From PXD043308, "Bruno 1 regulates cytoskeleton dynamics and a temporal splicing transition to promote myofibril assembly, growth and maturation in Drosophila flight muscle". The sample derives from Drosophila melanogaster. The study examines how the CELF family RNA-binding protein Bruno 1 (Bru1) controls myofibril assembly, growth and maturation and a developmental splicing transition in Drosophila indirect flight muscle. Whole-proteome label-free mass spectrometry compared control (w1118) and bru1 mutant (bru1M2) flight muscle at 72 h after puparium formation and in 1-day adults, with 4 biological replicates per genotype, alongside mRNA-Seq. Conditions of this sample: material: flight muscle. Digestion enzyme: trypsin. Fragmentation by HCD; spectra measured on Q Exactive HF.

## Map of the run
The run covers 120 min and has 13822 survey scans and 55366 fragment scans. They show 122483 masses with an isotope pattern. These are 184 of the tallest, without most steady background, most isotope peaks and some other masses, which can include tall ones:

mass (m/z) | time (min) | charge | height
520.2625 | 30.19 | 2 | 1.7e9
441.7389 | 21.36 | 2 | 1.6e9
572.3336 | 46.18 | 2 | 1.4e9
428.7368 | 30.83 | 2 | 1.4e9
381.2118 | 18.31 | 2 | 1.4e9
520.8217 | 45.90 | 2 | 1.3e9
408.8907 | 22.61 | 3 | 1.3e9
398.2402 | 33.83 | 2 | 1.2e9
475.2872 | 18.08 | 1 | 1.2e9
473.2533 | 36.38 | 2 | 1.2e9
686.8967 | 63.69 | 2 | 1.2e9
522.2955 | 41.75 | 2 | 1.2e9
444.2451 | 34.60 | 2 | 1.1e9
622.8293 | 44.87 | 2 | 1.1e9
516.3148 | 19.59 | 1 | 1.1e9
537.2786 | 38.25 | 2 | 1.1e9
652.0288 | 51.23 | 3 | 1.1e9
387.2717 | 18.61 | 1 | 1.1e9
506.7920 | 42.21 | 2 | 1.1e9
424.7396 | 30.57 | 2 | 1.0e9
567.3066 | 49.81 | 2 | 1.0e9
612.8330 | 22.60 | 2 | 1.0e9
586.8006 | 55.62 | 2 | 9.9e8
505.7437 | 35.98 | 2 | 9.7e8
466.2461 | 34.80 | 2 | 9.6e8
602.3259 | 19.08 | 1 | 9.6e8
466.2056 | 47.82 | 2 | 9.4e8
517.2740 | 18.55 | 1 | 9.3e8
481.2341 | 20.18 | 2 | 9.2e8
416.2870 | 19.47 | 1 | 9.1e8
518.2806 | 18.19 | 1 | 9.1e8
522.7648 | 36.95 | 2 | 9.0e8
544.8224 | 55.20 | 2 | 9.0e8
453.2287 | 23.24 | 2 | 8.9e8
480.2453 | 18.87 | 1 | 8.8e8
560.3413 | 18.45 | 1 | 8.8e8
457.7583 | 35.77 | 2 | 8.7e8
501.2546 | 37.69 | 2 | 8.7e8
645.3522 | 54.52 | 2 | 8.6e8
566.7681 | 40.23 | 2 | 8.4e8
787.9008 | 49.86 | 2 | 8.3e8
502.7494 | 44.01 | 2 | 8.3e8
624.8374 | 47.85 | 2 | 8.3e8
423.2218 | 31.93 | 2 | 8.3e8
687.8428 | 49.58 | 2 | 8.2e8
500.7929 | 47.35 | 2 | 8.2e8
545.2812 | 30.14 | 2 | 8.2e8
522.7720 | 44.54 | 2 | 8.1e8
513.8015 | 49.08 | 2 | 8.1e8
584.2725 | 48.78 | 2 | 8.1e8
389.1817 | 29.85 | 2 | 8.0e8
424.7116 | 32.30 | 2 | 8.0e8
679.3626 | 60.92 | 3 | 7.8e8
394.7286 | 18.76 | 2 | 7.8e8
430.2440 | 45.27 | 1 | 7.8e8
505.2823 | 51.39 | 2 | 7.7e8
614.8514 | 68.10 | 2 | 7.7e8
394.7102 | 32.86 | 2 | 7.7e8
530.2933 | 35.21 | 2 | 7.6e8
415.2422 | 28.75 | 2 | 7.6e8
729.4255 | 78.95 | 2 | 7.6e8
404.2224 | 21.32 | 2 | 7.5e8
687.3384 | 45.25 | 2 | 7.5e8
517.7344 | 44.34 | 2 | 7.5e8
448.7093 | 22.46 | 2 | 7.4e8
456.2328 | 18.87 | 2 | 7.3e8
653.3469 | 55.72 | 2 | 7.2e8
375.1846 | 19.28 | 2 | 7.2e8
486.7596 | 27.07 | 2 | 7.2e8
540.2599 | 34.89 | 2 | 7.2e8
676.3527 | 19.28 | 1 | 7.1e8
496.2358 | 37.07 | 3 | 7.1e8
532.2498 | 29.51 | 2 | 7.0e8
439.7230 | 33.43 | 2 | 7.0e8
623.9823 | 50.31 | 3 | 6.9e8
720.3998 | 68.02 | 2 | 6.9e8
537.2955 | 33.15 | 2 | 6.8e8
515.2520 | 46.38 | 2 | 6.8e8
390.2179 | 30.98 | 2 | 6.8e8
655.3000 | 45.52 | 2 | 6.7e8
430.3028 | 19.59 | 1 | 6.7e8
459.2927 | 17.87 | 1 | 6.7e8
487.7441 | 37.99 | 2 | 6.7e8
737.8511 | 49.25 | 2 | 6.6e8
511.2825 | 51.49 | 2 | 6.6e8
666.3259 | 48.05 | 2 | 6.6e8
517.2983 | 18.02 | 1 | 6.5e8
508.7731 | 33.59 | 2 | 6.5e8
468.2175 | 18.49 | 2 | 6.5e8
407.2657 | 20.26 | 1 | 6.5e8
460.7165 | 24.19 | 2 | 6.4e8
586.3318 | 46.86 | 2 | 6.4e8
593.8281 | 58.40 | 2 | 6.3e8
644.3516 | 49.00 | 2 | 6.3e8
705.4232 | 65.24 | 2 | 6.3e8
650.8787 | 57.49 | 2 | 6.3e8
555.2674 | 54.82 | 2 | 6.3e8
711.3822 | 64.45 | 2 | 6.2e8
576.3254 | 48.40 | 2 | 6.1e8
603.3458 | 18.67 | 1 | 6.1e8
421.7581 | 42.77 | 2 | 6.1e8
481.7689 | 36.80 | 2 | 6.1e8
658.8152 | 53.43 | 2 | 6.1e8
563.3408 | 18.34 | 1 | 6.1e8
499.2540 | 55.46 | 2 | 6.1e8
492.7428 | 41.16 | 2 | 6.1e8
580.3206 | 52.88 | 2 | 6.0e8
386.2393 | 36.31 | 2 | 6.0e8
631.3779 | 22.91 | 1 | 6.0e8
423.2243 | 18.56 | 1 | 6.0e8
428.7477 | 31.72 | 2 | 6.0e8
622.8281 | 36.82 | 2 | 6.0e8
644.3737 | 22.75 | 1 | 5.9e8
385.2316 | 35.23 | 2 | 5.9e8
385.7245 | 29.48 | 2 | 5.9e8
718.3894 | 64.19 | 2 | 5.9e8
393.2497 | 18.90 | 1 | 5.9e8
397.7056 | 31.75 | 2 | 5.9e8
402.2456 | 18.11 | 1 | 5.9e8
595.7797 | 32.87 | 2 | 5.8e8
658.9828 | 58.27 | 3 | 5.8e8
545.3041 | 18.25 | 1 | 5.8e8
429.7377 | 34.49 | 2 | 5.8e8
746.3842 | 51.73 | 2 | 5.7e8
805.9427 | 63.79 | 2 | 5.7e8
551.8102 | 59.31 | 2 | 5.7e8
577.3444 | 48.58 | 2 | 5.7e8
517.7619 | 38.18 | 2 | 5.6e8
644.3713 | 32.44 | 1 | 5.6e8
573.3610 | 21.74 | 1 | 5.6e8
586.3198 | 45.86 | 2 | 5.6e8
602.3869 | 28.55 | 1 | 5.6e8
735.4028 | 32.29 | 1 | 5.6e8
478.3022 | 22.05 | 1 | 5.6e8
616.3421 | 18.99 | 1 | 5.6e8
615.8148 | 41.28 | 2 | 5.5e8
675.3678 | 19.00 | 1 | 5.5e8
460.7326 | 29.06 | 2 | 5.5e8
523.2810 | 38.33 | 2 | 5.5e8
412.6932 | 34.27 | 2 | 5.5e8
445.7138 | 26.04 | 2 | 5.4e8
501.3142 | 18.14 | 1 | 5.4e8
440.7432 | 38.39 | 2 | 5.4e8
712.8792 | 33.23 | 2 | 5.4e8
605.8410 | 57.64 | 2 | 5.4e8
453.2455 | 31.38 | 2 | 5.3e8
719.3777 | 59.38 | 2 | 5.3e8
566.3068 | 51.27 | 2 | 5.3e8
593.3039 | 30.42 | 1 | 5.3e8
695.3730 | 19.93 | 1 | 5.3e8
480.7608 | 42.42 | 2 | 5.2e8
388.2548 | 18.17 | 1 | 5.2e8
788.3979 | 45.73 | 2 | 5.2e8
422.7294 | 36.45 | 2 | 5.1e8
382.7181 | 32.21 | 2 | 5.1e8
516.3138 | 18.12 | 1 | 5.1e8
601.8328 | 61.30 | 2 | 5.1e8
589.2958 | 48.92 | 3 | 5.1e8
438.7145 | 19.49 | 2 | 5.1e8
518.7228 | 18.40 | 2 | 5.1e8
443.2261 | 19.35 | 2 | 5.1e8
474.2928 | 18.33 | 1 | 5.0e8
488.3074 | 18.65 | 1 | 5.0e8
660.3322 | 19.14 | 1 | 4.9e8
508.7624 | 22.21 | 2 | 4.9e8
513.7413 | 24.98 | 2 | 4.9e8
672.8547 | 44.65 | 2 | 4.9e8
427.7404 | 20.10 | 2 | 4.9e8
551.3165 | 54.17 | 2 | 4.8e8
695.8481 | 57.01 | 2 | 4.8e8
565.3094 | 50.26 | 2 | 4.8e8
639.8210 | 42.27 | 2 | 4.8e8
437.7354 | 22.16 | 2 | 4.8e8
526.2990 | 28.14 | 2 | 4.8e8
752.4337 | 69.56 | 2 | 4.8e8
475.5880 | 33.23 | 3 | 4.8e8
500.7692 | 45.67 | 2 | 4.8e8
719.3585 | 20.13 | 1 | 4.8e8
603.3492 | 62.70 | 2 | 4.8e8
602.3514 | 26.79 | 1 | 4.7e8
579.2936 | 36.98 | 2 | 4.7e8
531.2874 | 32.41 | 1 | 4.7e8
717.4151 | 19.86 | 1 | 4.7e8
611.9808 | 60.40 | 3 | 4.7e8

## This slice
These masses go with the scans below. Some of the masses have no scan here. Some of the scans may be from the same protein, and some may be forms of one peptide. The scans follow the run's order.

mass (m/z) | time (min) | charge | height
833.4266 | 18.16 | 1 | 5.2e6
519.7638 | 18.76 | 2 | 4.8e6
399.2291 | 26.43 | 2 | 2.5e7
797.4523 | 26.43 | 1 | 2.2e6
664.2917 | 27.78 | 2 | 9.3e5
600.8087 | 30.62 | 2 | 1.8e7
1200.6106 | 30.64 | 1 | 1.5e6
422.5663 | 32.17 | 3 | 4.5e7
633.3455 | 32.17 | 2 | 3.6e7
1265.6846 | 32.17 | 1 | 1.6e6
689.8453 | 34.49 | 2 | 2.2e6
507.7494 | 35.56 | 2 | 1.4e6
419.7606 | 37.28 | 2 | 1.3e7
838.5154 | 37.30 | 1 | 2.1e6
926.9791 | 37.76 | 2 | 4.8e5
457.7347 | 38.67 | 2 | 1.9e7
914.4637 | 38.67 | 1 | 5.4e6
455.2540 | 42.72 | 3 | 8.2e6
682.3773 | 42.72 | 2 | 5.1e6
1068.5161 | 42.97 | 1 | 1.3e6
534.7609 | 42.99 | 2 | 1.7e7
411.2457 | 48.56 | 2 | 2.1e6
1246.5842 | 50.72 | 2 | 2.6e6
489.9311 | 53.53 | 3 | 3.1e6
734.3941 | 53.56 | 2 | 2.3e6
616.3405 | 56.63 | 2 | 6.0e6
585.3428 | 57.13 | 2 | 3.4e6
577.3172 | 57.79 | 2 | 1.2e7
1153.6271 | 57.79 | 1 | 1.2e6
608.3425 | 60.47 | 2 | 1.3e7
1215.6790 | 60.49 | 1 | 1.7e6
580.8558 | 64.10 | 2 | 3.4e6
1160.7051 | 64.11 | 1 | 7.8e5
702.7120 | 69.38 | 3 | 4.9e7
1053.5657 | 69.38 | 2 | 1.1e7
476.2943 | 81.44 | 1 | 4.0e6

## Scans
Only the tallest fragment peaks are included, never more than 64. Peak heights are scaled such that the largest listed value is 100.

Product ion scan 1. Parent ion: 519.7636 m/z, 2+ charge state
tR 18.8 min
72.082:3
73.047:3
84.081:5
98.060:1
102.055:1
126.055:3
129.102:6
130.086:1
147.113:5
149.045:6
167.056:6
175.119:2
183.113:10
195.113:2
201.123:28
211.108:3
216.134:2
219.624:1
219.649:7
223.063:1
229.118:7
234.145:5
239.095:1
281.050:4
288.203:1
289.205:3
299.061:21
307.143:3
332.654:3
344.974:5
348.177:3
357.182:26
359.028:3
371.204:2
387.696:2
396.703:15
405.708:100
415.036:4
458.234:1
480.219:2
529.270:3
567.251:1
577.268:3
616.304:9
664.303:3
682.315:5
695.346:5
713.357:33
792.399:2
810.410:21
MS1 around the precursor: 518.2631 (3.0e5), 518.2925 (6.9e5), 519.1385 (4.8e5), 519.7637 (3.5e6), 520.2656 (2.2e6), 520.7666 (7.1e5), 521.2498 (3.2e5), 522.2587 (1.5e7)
Peptide: EVPPSASHSK [near certain]
Source protein: Protein Obscurin (Obsc, A8DYP0)
Peaks accounted for: y1 at 147.113; y2 at 234.145; y3 at 371.204; y4 at 458.234; y5 at 529.270; y6 at 616.304; y7 at 713.357; y7(2+) at 357.182; y8 at 810.410; y8(2+) at 405.708; b2 at 229.118; y1-H2O at 129.102; y1-NH3 at 130.086; y2-H2O at 216.134; y7-H2O at 695.346; y7-H2O(2+) at 348.177; y8-H2O at 792.399; y8-H2O(2+) at 396.703; b2-H2O at 211.108; a1 at 102.055; a2 at 201.123; internal-PP at 195.113; internal-PSASH at 480.219; internal-PSASHS at 567.251; internal-PPSASH at 577.268; imm. V at 72.082; imm. K-NH3 at 84.081

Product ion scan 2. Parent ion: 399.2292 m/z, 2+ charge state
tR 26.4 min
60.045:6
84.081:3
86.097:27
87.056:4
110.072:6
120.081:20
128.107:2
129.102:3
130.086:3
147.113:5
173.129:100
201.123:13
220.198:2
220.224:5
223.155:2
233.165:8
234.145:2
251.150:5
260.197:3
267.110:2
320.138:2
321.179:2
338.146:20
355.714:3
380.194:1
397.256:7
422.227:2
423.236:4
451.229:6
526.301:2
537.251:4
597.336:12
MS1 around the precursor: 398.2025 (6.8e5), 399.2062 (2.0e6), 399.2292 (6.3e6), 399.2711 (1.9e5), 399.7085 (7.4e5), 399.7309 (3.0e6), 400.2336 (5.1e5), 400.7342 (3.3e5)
Peptide: SLAEHLK [near certain]
Source protein: Protein Obscurin (Obsc, A8DYP0)
Peaks accounted for: y1 at 147.113; y2 at 260.197; y3 at 397.256; y4 at 526.301; y5 at 597.336; y6(2+) at 355.714; b2 at 201.123; y1-H2O at 129.102; y1-NH3 at 130.086; a1 at 60.045; a2 at 173.129; internal-HL-CO at 223.155; internal-HL at 251.150; internal-EH at 267.110; internal-AEH-H2O at 320.138; internal-AEH at 338.146; internal-EHL at 380.194; internal-LAEH at 451.229; imm. K-NH3 at 84.081; imm. L/I at 86.097; imm. H at 110.072

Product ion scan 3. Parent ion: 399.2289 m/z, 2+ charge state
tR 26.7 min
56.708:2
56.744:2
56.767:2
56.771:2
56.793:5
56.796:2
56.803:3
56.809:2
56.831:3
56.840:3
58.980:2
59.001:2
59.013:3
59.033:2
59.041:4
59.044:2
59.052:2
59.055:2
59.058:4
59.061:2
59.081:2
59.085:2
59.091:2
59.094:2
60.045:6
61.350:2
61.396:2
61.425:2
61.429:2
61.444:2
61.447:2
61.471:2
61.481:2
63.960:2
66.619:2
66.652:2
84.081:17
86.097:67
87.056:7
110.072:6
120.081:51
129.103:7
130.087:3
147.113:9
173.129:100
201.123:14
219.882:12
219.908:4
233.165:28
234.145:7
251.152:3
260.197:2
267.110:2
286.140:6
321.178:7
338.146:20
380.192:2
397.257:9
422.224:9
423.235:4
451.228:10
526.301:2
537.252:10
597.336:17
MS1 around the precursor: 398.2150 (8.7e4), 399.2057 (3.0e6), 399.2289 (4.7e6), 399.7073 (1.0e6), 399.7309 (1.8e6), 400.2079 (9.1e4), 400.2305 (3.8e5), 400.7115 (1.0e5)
Same precursor as scan 2 and at about the same time. The peaks in common include scan 2's b2, y1, y2, y3, y4 and y5.
Peptide: SLAEHLK [near certain]
Source protein: Protein Obscurin (Obsc, A8DYP0)
Peaks accounted for: y1 at 147.113; y2 at 260.197; y3 at 397.257; y4 at 526.301; y5 at 597.336; b2 at 201.123; y1-H2O at 129.103; y1-NH3 at 130.087; a1 at 60.045; a2 at 173.129; internal-HL at 251.152; internal-EH at 267.110; internal-AEH at 338.146; internal-EHL at 380.192; internal-LAEH at 451.228; imm. K-NH3 at 84.081; imm. L/I at 86.097; imm. H at 110.072

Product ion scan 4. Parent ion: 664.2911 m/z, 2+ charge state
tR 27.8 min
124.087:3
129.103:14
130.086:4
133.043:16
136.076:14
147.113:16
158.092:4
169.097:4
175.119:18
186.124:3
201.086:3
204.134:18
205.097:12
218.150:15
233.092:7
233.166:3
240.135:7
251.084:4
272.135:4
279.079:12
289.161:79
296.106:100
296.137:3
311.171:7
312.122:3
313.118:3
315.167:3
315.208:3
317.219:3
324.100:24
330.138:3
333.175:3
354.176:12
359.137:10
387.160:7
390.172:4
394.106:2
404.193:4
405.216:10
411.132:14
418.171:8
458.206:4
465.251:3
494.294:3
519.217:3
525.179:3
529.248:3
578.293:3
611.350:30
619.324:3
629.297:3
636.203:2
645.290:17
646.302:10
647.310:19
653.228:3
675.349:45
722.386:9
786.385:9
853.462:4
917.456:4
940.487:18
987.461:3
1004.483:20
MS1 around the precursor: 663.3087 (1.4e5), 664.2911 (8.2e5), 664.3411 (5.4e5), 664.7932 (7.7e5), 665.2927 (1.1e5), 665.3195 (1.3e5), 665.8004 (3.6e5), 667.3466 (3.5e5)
Peptide: C[Carbamidomethyl]YSNQPNM[Oxidation]VAK [near certain]
Source protein: Protein Obscurin (Obsc, A8DYP0)
Peaks accounted for: y1 at 147.113; y2 at 218.150; y3 at 317.219; y5 at 578.293; y6 at 675.349; y8 at 917.456; y9 at 1004.483; b2 at 324.100; b3 at 411.132; b4 at 525.179; b5 at 653.228; y1-H2O at 129.103; y1-NH3 at 130.086; y6-CH4SO at 611.350; y7-NH3 at 786.385; y9-CH4SO at 940.487; y9-NH3 at 987.461; b5-NH3 at 636.203; a1 at 133.043; a2 at 296.106; internal-SNQ at 330.138; internal-PNM[Oxidation] at 359.137; internal-PNM[Oxidation]V at 458.206; imm. Y at 136.076

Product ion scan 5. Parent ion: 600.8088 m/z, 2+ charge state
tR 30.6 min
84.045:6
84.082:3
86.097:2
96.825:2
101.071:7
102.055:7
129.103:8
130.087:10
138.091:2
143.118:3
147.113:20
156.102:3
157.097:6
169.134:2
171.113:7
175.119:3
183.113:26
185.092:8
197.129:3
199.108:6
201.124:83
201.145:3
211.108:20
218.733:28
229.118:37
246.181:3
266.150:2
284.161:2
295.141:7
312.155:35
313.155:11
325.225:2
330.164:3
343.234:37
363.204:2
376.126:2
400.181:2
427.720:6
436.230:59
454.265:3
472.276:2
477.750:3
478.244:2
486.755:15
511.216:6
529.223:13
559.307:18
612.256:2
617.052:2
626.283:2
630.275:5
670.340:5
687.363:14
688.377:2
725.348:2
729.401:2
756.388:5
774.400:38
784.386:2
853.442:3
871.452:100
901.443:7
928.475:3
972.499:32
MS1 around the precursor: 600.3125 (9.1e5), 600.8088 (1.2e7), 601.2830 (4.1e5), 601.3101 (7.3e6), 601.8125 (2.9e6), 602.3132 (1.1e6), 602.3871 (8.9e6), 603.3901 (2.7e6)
Peptide: EVTPSQSEPVK [near certain]
Source protein: Protein Obscurin (Obsc, A8DYP0)
Peaks accounted for: y1 at 147.113; y2 at 246.181; y3 at 343.234; y4 at 472.276; y5 at 559.307; y6 at 687.363; y7 at 774.400; y8 at 871.452; y8(2+) at 436.230; y9 at 972.499; y9(2+) at 486.755; b2 at 229.118; b3 at 330.164; y1-H2O at 129.103; y1-NH3 at 130.087; y3-H2O at 325.225; y4-H2O at 454.265; y6-NH3 at 670.340; y7-H2O at 756.388; y8-H2O at 853.442; y8-NH3(2+) at 427.720; y9-H2O(2+) at 477.750; y9-NH3(2+) at 478.244; b2-H2O at 211.108; b3-H2O at 312.155; a1 at 102.055; a2 at 201.124; internal-PS-CO at 157.097; internal-PV-CO at 169.134; internal-TP-CO at 171.113; internal-PS at 185.092; internal-PV at 197.129; internal-TP at 199.108; internal-PSQS at 400.181; internal-PSQSE at 529.223; imm. E-H2O at 84.045; imm. K-NH3 at 84.082; imm. Q at 101.071

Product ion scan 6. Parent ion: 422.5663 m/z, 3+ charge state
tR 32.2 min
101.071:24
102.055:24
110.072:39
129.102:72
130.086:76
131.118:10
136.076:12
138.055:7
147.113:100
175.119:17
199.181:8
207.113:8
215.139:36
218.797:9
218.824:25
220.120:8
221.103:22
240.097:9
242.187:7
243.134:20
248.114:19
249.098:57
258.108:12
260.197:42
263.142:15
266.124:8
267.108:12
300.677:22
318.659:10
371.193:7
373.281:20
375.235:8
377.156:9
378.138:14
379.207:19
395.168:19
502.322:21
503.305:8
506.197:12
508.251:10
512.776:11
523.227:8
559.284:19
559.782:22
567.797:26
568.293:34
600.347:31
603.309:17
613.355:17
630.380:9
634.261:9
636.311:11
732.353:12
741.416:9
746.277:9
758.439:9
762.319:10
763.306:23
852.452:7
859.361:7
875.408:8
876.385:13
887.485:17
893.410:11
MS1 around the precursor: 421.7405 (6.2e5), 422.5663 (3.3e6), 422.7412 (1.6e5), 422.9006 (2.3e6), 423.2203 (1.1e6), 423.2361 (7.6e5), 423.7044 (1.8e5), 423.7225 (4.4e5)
Peptide: LQHEQQELLK [near certain]
Source protein: Protein Obscurin (Obsc, A8DYP0)
Peaks accounted for: y1 at 147.113; y2 at 260.197; y3 at 373.281; y4 at 502.322; y5 at 630.380; y6 at 758.439; y7 at 887.485; y8(2+) at 512.776; b3 at 379.207; b4 at 508.251; b5 at 636.311; b5(2+) at 318.659; b7 at 893.410; y1-H2O at 129.102; y1-NH3 at 130.086; y2-H2O at 242.187; y5-NH3 at 613.355; y6-NH3 at 741.416; y9-H2O(2+) at 567.797; y9-NH3(2+) at 568.293; b7-H2O at 875.408; b7-NH3 at 876.385; internal-EL-CO at 215.139; internal-EQ-H2O at 240.097; internal-EL at 243.134; internal-HE-H2O at 249.098; internal-EQ at 258.108; internal-QH at 266.124; internal-HE at 267.108; internal-QEL at 371.193; internal-QHE-H2O at 377.156; internal-QHE at 395.168; internal-QHEQ at 523.227; imm. Q at 101.071; imm. E at 102.055; imm. H at 110.072

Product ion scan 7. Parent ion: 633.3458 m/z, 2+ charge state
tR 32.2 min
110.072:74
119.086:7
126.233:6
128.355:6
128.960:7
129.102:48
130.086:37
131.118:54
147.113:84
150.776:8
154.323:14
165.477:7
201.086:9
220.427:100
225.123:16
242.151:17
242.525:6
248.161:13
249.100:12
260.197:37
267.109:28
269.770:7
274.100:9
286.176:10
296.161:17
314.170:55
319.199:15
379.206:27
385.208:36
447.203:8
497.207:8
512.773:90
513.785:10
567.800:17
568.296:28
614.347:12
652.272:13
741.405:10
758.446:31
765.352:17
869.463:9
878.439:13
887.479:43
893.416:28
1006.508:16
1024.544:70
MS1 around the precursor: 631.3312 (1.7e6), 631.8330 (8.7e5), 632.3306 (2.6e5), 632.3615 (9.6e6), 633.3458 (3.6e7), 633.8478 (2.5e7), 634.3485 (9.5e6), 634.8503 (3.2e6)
Same neutral mass as scan 6, at another charge and at about the same time. Shared peaks include scan 6's b3, b7, y1, y2, y6, y7 and y8(2+).
Peptide: LQHEQQELLK [near certain]
Source protein: Protein Obscurin (Obsc, A8DYP0)
Peaks accounted for: y1 at 147.113; y2 at 260.197; y6 at 758.446; y7 at 887.479; y8 at 1024.544; y8(2+) at 512.773; b2 at 242.151; b3 at 379.206; b7 at 893.416; b7(2+) at 447.203; b8 at 1006.508; y1-H2O at 129.102; y1-NH3 at 130.086; y6-NH3 at 741.405; y7-H2O at 869.463; y9-H2O(2+) at 567.800; y9-NH3(2+) at 568.296; b2-NH3 at 225.123; internal-HE-H2O at 249.100; internal-HE at 267.109; imm. H at 110.072

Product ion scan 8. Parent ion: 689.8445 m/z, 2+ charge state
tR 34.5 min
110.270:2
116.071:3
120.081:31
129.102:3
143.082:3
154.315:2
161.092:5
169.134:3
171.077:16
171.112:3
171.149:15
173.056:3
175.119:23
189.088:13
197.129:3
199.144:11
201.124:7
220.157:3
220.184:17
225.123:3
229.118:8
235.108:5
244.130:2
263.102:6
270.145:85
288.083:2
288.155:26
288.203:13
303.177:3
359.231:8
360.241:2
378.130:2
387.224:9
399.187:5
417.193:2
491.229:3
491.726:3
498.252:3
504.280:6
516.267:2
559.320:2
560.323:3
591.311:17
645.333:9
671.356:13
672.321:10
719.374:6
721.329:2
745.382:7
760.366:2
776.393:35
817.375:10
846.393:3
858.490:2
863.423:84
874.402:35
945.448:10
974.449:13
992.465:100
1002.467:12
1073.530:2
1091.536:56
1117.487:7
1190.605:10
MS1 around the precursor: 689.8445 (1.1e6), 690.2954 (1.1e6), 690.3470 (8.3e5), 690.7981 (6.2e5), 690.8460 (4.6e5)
Peptide: STVVESGQSSEIR [near certain]
Source protein: Protein Obscurin (Obsc, A8DYP0)
Peaks accounted for: y1 at 175.119; y2 at 288.203; y4 at 504.280; y5 at 591.311; y6 at 719.374; y7 at 776.393; y8 at 863.423; y9 at 992.465; y10 at 1091.536; y11 at 1190.605; b2 at 189.088; b3 at 288.155; b4 at 387.224; b5 at 516.267; y8-NH3 at 846.393; y9-H2O at 974.449; y10-H2O at 1073.530; b2-H2O at 171.077; b3-H2O at 270.145; b5-H2O at 498.252; a2 at 161.092; a4 at 359.231; internal-VV-CO at 171.149; internal-VV at 199.144; internal-TV at 201.124; internal-VE at 229.118

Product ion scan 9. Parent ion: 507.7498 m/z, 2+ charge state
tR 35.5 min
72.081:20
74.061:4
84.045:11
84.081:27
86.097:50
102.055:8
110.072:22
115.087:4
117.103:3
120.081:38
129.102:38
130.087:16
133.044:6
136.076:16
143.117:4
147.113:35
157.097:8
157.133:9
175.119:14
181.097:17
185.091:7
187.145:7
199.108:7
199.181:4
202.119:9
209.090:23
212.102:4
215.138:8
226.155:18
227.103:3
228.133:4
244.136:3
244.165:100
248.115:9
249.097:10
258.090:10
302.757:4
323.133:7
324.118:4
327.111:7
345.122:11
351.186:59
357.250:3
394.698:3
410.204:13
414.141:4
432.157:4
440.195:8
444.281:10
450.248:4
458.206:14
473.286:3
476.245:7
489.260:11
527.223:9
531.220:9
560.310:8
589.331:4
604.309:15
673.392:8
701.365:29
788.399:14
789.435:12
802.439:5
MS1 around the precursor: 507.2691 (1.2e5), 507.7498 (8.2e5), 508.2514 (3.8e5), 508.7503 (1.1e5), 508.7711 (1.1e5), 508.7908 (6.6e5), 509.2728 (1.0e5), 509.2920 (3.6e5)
Peptide: EPSPC[Carbamidomethyl]SIPK [near certain]
Source protein: Protein Obscurin (Obsc, A8DYP0)
Peaks accounted for: y1 at 147.113; y2 at 244.165; y3 at 357.250; y4 at 444.281; y5 at 604.309; y6 at 701.365; y6(2+) at 351.186; y7 at 788.399; y7(2+) at 394.698; b2 at 227.103; y1-H2O at 129.102; y1-NH3 at 130.087; y2-H2O at 226.155; b2-H2O at 209.090; a1 at 102.055; a2 at 199.108; internal-PS-CO at 157.097; internal-PS at 185.091; internal-PC[Carbamidomethyl] at 258.090; internal-SPC[Carbamidomethyl]-H2O at 327.111; internal-SPC[Carbamidomethyl] at 345.122; internal-SPC[Carbamidomethyl]S at 432.157; internal-PC[Carbamidomethyl]SI at 458.206; imm. E-H2O at 84.045; imm. K-NH3 at 84.081; imm. L/I at 86.097; imm. C(cam) at 133.044

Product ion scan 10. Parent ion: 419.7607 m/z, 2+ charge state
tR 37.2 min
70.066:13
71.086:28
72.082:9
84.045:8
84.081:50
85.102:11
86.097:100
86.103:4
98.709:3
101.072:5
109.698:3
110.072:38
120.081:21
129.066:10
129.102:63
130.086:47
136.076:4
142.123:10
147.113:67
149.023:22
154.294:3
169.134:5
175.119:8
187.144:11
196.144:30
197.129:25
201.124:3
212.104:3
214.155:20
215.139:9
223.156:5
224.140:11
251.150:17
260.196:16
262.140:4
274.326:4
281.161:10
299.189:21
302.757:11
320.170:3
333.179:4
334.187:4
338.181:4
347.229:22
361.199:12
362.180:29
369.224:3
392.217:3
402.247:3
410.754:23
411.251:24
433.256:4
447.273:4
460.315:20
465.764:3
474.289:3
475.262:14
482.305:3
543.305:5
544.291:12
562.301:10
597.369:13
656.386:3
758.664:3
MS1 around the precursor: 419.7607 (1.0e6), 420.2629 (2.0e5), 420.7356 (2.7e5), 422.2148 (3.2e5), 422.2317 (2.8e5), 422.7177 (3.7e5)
Peptide: QIHLSLK [near certain]
Source protein: Protein Obscurin (Obsc, A8DYP0)
Peaks accounted for: y1 at 147.113; y2 at 260.196; y3 at 347.229; y4 at 460.315; y5 at 597.369; y5(2+) at 299.189; y1-H2O at 129.102; y1-NH3 at 130.086; b2-H2O at 224.140; b3-H2O at 361.199; b3-NH3 at 362.180; b4-H2O at 474.289; b4-NH3 at 475.262; b5-NH3 at 562.301; b5-H2O(2+) at 281.161; a1 at 101.072; a2 at 214.155; parent-H2O(2+) at 410.754; parent-NH3(2+) at 411.251; internal-LS at 201.124; internal-IH-CO at 223.156; internal-IH at 251.150; internal-HLS-H2O at 320.170; internal-HLS at 338.181; imm. Q-NH3 at 84.045; imm. K-NH3 at 84.081; imm. L/I at 86.097; imm. H at 110.072

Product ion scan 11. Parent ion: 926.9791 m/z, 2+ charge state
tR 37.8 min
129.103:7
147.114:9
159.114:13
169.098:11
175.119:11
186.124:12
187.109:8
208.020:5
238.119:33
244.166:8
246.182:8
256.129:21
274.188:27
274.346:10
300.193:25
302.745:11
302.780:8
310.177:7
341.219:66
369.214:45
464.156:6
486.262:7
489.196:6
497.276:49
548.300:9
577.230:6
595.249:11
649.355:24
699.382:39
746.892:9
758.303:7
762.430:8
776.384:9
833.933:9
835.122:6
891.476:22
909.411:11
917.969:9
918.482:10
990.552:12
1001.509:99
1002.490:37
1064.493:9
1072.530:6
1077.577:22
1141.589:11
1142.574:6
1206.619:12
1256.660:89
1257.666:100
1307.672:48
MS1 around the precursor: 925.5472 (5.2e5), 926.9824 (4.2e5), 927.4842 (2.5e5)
Peptide: SVSSK[Carbamidomethyl]TESVEITSSQVK [very likely]
Source protein: Protein Obscurin (Obsc, A8DYP0)
Peaks accounted for: y1 at 147.114; y2 at 246.182; y5 at 548.300; y6 at 649.355; y7 at 762.430; y8 at 891.476; y9 at 990.552; y10 at 1077.577; y11 at 1206.619; y12 at 1307.672; y13(2+) at 746.892; y15(2+) at 833.933; b2 at 187.109; b7 at 776.384; y1-H2O at 129.103; b2-H2O at 169.098; b3-H2O at 256.129; a2 at 159.114; parent-H2O(2+) at 917.969; parent-NH3(2+) at 918.482

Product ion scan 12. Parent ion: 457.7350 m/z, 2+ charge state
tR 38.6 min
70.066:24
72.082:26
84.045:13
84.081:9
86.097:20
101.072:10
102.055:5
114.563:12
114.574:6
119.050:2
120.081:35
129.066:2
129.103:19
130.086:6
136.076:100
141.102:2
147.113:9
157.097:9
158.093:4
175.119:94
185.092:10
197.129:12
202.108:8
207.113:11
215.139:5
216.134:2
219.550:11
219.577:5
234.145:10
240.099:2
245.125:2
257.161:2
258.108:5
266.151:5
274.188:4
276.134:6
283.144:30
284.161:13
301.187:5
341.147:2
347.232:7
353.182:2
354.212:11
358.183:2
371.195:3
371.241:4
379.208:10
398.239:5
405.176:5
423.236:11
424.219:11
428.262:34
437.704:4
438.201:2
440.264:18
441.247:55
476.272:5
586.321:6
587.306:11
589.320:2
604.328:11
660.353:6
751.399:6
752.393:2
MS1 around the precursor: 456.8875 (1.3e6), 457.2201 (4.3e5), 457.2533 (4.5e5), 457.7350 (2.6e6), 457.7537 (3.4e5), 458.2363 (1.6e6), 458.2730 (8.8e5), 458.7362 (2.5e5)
Peptide: YFQELSK [near certain]
Source protein: Protein Obscurin (Obsc, A8DYP0)
Peaks accounted for: y1 at 147.113; y2 at 234.145; y3 at 347.232; y4 at 476.272; y5 at 604.328; y6 at 751.399; y1-H2O at 129.103; y1-NH3 at 130.086; y2-H2O at 216.134; y5-H2O at 586.321; y5-NH3 at 587.306; a2 at 283.144; internal-QEL-H2O at 353.182; internal-QEL at 371.195; internal-FQE at 405.176; imm. E-H2O at 84.045; imm. K-NH3 at 84.081; imm. L/I at 86.097; imm. Q at 101.072; imm. E at 102.055; imm. F at 120.081; imm. Y at 136.076

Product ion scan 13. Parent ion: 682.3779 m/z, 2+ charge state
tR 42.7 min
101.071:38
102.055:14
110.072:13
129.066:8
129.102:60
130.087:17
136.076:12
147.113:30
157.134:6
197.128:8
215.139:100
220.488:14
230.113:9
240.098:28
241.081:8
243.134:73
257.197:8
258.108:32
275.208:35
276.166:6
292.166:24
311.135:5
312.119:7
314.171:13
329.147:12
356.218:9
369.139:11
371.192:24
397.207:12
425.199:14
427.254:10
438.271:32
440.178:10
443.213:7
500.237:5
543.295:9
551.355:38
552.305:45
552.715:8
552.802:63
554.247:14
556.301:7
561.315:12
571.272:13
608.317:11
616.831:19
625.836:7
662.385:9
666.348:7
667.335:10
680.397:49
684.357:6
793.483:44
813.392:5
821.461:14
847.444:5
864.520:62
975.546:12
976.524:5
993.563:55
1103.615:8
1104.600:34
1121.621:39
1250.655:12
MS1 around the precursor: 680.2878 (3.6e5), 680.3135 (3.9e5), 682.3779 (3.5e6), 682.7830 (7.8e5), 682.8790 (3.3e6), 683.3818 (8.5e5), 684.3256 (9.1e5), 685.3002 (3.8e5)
Peptide: LEQEAIELYKK [near certain]
Source protein: Protein Obscurin (Obsc, A8DYP0)
Peaks accounted for: y1 at 147.113; y2 at 275.208; y3 at 438.271; y4 at 551.355; y5 at 680.397; y6 at 793.483; y7 at 864.520; y8 at 993.563; y9 at 1121.621; y9(2+) at 561.315; y10 at 1250.655; y10(2+) at 625.836; b2 at 243.134; b3 at 371.192; b4 at 500.237; b5 at 571.272; b6 at 684.357; b7 at 813.392; y1-H2O at 129.102; y1-NH3 at 130.087; y2-H2O at 257.197; y5-H2O at 662.385; y8-H2O at 975.546; y9-H2O at 1103.615; y9-NH3 at 1104.600; y9-H2O(2+) at 552.305; y9-NH3(2+) at 552.802; y10-H2O(2+) at 616.831; b5-NH3 at 554.247; b6-H2O at 666.348; b6-NH3 at 667.335; a2 at 215.139; internal-EQ-CO at 230.113; internal-EQ-H2O at 240.098; internal-EQ at 258.108; internal-YK at 292.166; internal-QEA-H2O at 311.135; internal-EAI at 314.171; internal-QEA at 329.147; internal-IEL at 356.218; internal-AIEL at 427.254; internal-EAIE at 443.213; imm. Q at 101.071; imm. E at 102.055; imm. Y at 136.076

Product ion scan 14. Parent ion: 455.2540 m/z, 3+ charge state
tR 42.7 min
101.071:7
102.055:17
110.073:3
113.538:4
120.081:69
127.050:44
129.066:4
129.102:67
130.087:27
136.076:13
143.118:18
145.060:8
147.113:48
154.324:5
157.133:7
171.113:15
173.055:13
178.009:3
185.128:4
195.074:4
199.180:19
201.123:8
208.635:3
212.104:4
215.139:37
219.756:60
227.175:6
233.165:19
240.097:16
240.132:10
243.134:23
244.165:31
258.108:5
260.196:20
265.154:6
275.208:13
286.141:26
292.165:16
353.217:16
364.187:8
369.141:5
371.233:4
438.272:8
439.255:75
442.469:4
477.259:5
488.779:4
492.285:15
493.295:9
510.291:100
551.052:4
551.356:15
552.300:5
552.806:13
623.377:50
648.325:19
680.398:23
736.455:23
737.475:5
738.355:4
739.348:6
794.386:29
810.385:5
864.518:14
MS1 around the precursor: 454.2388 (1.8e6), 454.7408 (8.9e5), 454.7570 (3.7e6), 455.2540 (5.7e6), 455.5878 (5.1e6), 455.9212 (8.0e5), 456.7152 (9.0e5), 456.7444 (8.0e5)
The same neutral mass as scan 13, at another charge and at about the same time. Shared peaks include scan 13's b2, y1, y2, y3, y4, y5 and y7.
Peptide: LEQEAIELYKK [near certain]
Source protein: Protein Obscurin (Obsc, A8DYP0)
Peaks accounted for: y1 at 147.113; y2 at 275.208; y3 at 438.272; y4 at 551.356; y5 at 680.398; y7 at 864.518; b2 at 243.134; y1-H2O at 129.102; y1-NH3 at 130.087; y9-NH3(2+) at 552.806; a2 at 215.139; imm. Q at 101.071; imm. E at 102.055; imm. Y at 136.076

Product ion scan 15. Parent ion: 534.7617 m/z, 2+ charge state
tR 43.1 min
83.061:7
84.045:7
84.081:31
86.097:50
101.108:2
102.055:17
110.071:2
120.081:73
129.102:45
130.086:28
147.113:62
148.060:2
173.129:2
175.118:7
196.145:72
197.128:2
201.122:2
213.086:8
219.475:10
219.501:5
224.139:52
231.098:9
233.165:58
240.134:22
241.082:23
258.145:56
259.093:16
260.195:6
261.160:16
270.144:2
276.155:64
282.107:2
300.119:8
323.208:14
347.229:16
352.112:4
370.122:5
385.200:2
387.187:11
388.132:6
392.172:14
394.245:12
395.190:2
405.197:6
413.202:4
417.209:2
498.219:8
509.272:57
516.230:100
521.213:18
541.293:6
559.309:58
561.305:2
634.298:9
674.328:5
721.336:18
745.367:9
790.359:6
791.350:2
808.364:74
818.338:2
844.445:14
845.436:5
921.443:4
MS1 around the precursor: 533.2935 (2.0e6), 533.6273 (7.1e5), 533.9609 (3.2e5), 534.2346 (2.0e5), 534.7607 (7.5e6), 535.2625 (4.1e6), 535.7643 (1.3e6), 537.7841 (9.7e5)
Peptide: FLSSIEGC[Carbamidomethyl]R [near certain]
Source protein: Protein Obscurin (Obsc, A8DYP0)
Peaks accounted for: y1 at 175.118; y3 at 392.172; y4 at 521.213; y5 at 634.298; y6 at 721.336; y7 at 808.364; y8 at 921.443; b2 at 261.160; y7-H2O at 790.359; b4-H2O at 417.209; a2 at 233.165; internal-SIEG at 387.187; imm. E-H2O at 84.045; imm. L/I at 86.097; imm. E at 102.055; imm. F at 120.081

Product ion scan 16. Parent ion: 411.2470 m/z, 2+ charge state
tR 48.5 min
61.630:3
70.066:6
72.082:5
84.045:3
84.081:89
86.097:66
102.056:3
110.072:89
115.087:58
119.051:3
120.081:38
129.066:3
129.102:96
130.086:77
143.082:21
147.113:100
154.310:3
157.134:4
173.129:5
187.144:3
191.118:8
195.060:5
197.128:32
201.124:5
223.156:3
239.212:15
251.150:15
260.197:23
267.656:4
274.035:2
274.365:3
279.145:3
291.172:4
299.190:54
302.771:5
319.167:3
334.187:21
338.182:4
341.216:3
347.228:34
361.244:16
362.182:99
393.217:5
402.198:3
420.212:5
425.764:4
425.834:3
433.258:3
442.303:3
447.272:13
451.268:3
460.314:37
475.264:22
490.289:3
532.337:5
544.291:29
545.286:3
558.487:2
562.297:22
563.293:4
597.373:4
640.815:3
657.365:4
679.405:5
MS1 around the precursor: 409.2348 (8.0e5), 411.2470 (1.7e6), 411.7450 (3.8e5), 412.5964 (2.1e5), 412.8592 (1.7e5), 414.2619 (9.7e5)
Against scan 10, the neutral mass is about 17.03 Da lighter. Recurring here: scan 10's y1, y2, y3, y4, y5 and y5(2+).
Peptide: [Gln->pyro-Glu]-QIHLSLK [near certain]
Source protein: Protein Obscurin (Obsc, A8DYP0)
Peaks accounted for: y1 at 147.113; y2 at 260.197; y3 at 347.228; y4 at 460.314; y5 at 597.373; y5(2+) at 299.190; b3 at 362.182; b4 at 475.264; b5 at 562.297; y1-H2O at 129.102; y1-NH3 at 130.086; y4-H2O at 442.303; b5-H2O at 544.291; a1 at 84.045; a2 at 197.128; a3 at 334.187; a4 at 447.272; internal-LS-CO at 173.129; internal-LS at 201.124; internal-IH-CO at 223.156; internal-IH at 251.150; internal-HLS at 338.182; internal-IHLS at 451.268; imm. K-NH3 at 84.081; imm. L/I at 86.097; imm. H at 110.072

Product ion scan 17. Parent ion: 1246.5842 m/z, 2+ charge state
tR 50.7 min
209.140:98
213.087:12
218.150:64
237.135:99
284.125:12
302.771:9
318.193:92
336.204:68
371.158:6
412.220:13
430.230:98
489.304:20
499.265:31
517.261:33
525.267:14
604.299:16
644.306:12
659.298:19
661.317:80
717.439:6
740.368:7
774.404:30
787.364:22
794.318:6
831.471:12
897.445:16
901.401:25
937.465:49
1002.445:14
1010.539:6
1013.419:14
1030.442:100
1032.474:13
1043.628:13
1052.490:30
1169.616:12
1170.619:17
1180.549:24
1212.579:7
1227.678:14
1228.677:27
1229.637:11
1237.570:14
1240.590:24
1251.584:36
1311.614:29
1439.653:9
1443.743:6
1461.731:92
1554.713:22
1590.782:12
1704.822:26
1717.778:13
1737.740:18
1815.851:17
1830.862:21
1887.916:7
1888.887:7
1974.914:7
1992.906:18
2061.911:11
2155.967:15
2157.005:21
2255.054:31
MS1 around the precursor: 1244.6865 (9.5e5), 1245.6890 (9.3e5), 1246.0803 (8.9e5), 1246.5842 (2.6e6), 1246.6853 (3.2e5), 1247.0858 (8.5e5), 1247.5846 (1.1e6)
Peptide: HVVYC[Carbamidomethyl]QNEPLAQDYLGSSPDAK picked at isotope +1 [near certain]
Source protein: Protein Obscurin (Obsc, A8DYP0)
Peaks accounted for: y2 at 218.150; y4 at 430.230; y5 at 517.261; y6 at 604.299; y7 at 661.317; y8 at 774.404; y9 at 937.465; y10 at 1052.490; y11 at 1180.549; y12 at 1251.584; y14 at 1461.731; y15 at 1590.782; y16 at 1704.822; y18 at 1992.906; y19 at 2155.967; y20 at 2255.054; b2 at 237.135; b3 at 336.204; b4 at 499.265; b5 at 659.298; b6 at 787.364; b7 at 901.401; b8 at 1030.442; b10 at 1240.590; b11 at 1311.614; b12 at 1439.653; b13 at 1554.713; b14 at 1717.778; b15 at 1830.862; b17 at 1974.914; b18 at 2061.911; y4-H2O at 412.220; y17-NH3 at 1815.851; b3-H2O at 318.193; b8-NH3 at 1013.419; a2 at 209.140; a8 at 1002.445; a10 at 1212.579; parent-NH3(2+) at 1237.570; internal-PD at 213.087; internal-PDA at 284.125; internal-SPDA at 371.158; internal-PLAQD at 525.267

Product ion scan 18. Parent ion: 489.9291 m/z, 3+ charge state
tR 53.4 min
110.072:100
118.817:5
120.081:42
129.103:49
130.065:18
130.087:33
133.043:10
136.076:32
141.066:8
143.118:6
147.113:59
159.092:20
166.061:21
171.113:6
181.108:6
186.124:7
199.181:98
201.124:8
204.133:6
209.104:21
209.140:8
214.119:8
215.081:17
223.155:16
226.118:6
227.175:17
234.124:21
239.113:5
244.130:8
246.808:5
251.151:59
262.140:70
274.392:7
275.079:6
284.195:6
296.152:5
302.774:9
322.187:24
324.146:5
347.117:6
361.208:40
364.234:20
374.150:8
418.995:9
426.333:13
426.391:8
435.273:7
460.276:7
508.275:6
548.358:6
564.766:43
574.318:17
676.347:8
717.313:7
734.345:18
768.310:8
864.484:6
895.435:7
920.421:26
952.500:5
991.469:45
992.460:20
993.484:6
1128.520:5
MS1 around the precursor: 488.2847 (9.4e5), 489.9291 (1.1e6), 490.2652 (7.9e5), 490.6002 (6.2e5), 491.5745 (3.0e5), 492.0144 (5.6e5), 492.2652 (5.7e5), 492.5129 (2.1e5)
Peptide: LLLHAWC[Carbamidomethyl]NVVDK [near certain]
Source protein: Protein Obscurin (Obsc, A8DYP0)
Peaks accounted for: y1 at 147.113; y2 at 262.140; y3 at 361.208; y3(2+) at 181.108; y4 at 460.276; y5 at 574.318; y6 at 734.345; y7 at 920.421; y8 at 991.469; y9 at 1128.520; y9(2+) at 564.766; b2 at 227.175; b5 at 548.358; y1-H2O at 129.103; y1-NH3 at 130.087; y2-H2O at 244.130; y6-NH3 at 717.313; a2 at 199.181; internal-NV-CO at 186.124; internal-HA at 209.104; internal-NV at 214.119; internal-LH-CO at 223.155; internal-LH at 251.151; internal-C[Carbamidomethyl]N at 275.079; internal-LHA at 322.187; internal-WC[Carbamidomethyl] at 347.117; internal-LLH at 364.234; internal-C[Carbamidomethyl]NV at 374.150; internal-LLHA at 435.273; imm. H at 110.072; imm. C(cam) at 133.043; imm. W at 159.092

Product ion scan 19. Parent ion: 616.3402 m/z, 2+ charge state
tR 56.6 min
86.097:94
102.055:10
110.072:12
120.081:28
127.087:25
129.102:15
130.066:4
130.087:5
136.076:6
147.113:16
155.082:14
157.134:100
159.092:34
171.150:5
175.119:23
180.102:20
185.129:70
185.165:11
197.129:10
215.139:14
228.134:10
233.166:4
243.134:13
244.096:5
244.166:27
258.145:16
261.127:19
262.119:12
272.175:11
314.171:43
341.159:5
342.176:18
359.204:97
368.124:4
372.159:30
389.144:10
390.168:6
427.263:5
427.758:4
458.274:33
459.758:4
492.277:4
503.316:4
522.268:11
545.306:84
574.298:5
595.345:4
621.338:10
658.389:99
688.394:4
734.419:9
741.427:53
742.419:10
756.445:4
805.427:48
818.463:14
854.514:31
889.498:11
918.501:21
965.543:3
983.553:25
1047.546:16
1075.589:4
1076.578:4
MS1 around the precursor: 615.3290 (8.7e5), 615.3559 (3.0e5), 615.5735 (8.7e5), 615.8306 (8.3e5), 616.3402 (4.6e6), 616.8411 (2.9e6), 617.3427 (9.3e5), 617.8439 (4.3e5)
Peptide: ALELM[Oxidation]LSVPSR [near certain]
Source protein: Protein Obscurin (Obsc, A8DYP0)
Peaks accounted for: y1 at 175.119; y3 at 359.204; y4 at 458.274; y5 at 545.306; y6 at 658.389; y7 at 805.427; y8 at 918.501; y8(2+) at 459.758; y9 at 1047.546; b2 at 185.129; b3 at 314.171; b5 at 574.298; y3-NH3 at 342.176; y7-CH4SO at 741.427; y8-CH4SO at 854.514; y8-CH4SO(2+) at 427.758; y9-CH4SO at 983.553; a2 at 157.134; internal-VP at 197.129; internal-LE-CO at 215.139; internal-LE at 243.134; internal-LM[Oxidation] at 261.127; internal-ELM[Oxidation]-H2O at 372.159; internal-ELM[Oxidation] at 390.168; imm. L/I at 86.097; imm. E at 102.055

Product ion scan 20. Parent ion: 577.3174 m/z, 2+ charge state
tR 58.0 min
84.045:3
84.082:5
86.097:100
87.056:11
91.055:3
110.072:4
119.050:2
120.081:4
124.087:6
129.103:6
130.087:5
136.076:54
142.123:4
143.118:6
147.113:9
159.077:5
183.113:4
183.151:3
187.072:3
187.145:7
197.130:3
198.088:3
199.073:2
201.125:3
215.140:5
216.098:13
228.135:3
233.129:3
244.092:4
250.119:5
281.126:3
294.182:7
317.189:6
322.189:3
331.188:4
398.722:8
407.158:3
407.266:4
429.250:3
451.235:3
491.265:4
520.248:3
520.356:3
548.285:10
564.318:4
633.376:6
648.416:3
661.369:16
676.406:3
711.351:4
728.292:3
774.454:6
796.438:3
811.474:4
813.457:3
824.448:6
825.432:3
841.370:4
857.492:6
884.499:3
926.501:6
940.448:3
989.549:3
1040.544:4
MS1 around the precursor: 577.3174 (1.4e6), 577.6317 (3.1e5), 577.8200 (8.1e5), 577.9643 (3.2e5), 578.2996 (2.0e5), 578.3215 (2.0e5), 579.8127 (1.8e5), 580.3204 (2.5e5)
Peptide: INDYQLLFK [near certain]
Source protein: Protein Obscurin (Obsc, A8DYP0)
Peaks accounted for: y1 at 147.113; y2 at 294.182; y3 at 407.266; y4 at 520.356; y5 at 648.416; y6 at 811.474; y7 at 926.501; y8 at 1040.544; b2 at 228.135; y1-H2O at 129.103; y1-NH3 at 130.087; internal-DYQ at 407.158; imm. Q-NH3 at 84.045; imm. K-NH3 at 84.082; imm. L/I at 86.097; imm. N at 87.056; imm. F at 120.081; imm. Y at 136.076

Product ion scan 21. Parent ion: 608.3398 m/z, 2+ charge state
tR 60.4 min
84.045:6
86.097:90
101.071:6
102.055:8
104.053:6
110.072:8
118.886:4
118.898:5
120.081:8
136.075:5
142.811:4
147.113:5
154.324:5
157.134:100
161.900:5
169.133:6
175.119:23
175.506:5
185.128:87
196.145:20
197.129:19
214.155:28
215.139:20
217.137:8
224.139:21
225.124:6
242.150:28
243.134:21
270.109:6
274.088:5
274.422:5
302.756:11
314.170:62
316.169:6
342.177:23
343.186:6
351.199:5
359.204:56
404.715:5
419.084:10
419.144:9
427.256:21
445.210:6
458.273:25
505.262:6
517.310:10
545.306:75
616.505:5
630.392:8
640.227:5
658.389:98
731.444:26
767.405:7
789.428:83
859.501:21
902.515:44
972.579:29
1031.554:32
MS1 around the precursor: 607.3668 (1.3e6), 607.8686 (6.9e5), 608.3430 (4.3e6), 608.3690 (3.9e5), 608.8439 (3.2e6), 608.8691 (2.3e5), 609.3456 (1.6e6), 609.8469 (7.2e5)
Compared with scan 19, this peptide measures about 16.00 Da lighter. Recurring here: scan 19's b2, b3, y1, y3, y4, y5 and y6. Moved by the same mass: that scan's y7 to 789.428, y8 to 902.515, y9 to 1031.554.
Peptide: ALELMLSVPSR [near certain]
Source protein: Protein Obscurin (Obsc, A8DYP0)
Peaks accounted for: y1 at 175.119; y3 at 359.204; y4 at 458.273; y5 at 545.306; y6 at 658.389; y7 at 789.428; y8 at 902.515; y9 at 1031.554; b2 at 185.128; b3 at 314.170; b4 at 427.256; y3-NH3 at 342.177; a2 at 157.134; internal-VP-CO at 169.133; internal-VP at 197.129; internal-LE-CO at 215.139; internal-LE-H2O at 225.124; internal-LE at 243.134; imm. E-H2O at 84.045; imm. L/I at 86.097; imm. E at 102.055; imm. M at 104.053
Likely interfering peptide: QLIQTLAASIR (2+), giving b2 at 242.150; y5 at 517.310; y6 at 630.392; y7 at 731.444; y8 at 859.501; y9 at 972.579

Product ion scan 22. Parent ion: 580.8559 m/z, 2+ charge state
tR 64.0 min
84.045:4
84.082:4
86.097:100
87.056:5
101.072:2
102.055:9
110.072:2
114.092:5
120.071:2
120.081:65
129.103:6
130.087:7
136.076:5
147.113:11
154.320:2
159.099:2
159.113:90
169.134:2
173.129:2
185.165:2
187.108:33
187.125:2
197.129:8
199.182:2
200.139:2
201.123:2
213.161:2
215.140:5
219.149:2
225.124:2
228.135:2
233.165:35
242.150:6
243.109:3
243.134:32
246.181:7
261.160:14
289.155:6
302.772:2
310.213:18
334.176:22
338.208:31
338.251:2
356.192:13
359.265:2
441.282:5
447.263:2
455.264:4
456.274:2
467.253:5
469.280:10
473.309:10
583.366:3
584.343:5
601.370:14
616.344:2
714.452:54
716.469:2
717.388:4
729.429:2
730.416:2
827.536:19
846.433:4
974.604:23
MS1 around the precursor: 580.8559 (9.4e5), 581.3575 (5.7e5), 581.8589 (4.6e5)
Peptide: SVFILQNIVK [near certain]
Source protein: Protein Obscurin (Obsc, A8DYP0)
Peaks accounted for: y1 at 147.113; y2 at 246.181; y3 at 359.265; y4 at 473.309; y5 at 601.370; y6 at 714.452; y7 at 827.536; y8 at 974.604; b2 at 187.108; b3 at 334.176; b4 at 447.263; y1-H2O at 129.103; y1-NH3 at 130.087; y5-NH3 at 584.343; a2 at 159.113; internal-IV-CO at 185.165; internal-NI-CO at 200.139; internal-IV at 213.161; internal-NI at 228.135; internal-FI-CO at 233.165; internal-LQ at 242.150; internal-QN at 243.109; internal-FI at 261.160; internal-LQN at 356.192; internal-QNIV at 455.264; internal-ILQN at 469.280; imm. Q-NH3 at 84.045; imm. K-NH3 at 84.082; imm. L/I at 86.097; imm. N at 87.056; imm. Q at 101.072; imm. F at 120.081

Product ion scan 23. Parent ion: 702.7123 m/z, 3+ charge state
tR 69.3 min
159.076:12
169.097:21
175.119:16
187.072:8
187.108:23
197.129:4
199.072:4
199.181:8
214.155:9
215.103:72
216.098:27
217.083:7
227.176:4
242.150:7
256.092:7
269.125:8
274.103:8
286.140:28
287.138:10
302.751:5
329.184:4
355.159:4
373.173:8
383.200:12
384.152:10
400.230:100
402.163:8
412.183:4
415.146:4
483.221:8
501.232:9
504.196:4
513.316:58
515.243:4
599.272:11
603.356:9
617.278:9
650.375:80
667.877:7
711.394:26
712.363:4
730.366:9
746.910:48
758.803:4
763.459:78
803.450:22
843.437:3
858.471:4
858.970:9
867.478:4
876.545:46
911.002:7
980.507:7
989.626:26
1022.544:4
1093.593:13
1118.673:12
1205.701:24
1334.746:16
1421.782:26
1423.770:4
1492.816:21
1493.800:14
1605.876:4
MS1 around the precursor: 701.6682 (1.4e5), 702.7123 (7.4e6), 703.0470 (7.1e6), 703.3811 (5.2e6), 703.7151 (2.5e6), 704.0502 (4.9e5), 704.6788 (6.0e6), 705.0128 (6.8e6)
Peptide: VDASQIASESELILHLPQR [near certain]
Source protein: Protein Obscurin (Obsc, A8DYP0)
Peaks accounted for: y1 at 175.119; y3 at 400.230; y4 at 513.316; y5 at 650.375; y6 at 763.459; y7 at 876.545; y8 at 989.626; y9 at 1118.673; y10 at 1205.701; y10(2+) at 603.356; y11 at 1334.746; y11(2+) at 667.877; y12 at 1421.782; y12(2+) at 711.394; y13 at 1492.816; y13(2+) at 746.910; y14(2+) at 803.450; y15(2+) at 867.478; y16(2+) at 911.002; b2 at 215.103; b3 at 286.140; b4 at 373.173; b5 at 501.232; y3-NH3 at 383.200; y15-H2O(2+) at 858.471; y15-NH3(2+) at 858.970; b4-H2O at 355.159; b5-H2O at 483.221; a2 at 187.108; internal-AS at 159.076; internal-DA at 187.072; internal-SE-H2O at 199.072; internal-LI-CO at 199.181; internal-QI-CO at 214.155; internal-SQ at 216.098; internal-SE at 217.083; internal-LI at 227.176; internal-QI at 242.150; internal-DAS-H2O at 256.092; internal-ASQ-H2O at 269.125; internal-DAS at 274.103; internal-ASQ at 287.138; internal-SQI at 329.184; internal-DASQ at 402.163

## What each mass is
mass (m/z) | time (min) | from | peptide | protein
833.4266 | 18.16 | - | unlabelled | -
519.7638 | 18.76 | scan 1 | EVPPSASHSK | Obsc
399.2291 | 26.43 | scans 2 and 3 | SLAEHLK | Obsc
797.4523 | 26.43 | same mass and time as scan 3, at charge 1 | SLAEHLK | Obsc
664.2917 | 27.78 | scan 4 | C[Carbamidomethyl]YSNQPNM[Oxidation]VAK | Obsc
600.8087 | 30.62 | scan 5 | EVTPSQSEPVK | Obsc
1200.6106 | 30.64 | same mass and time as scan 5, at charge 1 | EVTPSQSEPVK | Obsc
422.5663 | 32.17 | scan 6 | LQHEQQELLK | Obsc
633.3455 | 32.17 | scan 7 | LQHEQQELLK | Obsc
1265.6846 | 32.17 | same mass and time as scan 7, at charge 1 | LQHEQQELLK | Obsc
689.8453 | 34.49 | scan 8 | STVVESGQSSEIR | Obsc
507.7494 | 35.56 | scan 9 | EPSPC[Carbamidomethyl]SIPK | Obsc
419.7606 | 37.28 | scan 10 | QIHLSLK | Obsc
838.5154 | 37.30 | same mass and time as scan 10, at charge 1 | QIHLSLK | Obsc
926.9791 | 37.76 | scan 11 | SVSSK[Carbamidomethyl]TESVEITSSQVK | Obsc
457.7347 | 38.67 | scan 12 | YFQELSK | Obsc
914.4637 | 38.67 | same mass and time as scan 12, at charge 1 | YFQELSK | Obsc
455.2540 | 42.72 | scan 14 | LEQEAIELYKK | Obsc
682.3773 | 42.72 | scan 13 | LEQEAIELYKK | Obsc
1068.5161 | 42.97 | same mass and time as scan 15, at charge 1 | FLSSIEGC[Carbamidomethyl]R | Obsc
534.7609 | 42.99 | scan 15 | FLSSIEGC[Carbamidomethyl]R | Obsc
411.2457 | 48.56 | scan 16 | [Gln->pyro-Glu]-QIHLSLK | Obsc
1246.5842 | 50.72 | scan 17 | HVVYC[Carbamidomethyl]QNEPLAQDYLGSSPDAK picked at isotope +1 | Obsc
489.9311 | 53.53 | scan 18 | LLLHAWC[Carbamidomethyl]NVVDK | Obsc
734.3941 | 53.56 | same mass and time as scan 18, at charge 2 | LLLHAWC[Carbamidomethyl]NVVDK | Obsc
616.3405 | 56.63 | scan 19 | ALELM[Oxidation]LSVPSR | Obsc
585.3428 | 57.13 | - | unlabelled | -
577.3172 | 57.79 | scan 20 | INDYQLLFK | Obsc
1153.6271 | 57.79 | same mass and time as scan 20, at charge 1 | INDYQLLFK | Obsc
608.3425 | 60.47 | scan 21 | ALELMLSVPSR | Obsc
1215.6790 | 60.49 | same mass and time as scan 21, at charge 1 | ALELMLSVPSR | Obsc
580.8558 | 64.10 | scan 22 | SVFILQNIVK | Obsc
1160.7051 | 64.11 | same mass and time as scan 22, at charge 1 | SVFILQNIVK | Obsc
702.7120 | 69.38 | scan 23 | VDASQIASESELILHLPQR | Obsc
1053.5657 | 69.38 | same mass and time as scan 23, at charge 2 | VDASQIASESELILHLPQR | Obsc
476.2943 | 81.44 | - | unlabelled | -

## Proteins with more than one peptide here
- Scans 1, 2, 3, 4, 5, 6, 7, 8, 9, 10, 11, 12, 13, 14, 15, 16, 17, 18, 19, 20, 21, 22 and 23: 18 peptides of Protein Obscurin (Obsc, A8DYP0). These scans cover residues 153-163, 175-196, 198-204, 211-217, 223-231, 250-260, 266-274, 283-294, 323-332, 346-352, 399-417, 446-466, 472-488, 562-572, 583-592, 611-623 and 645-653 of its 4218 residues.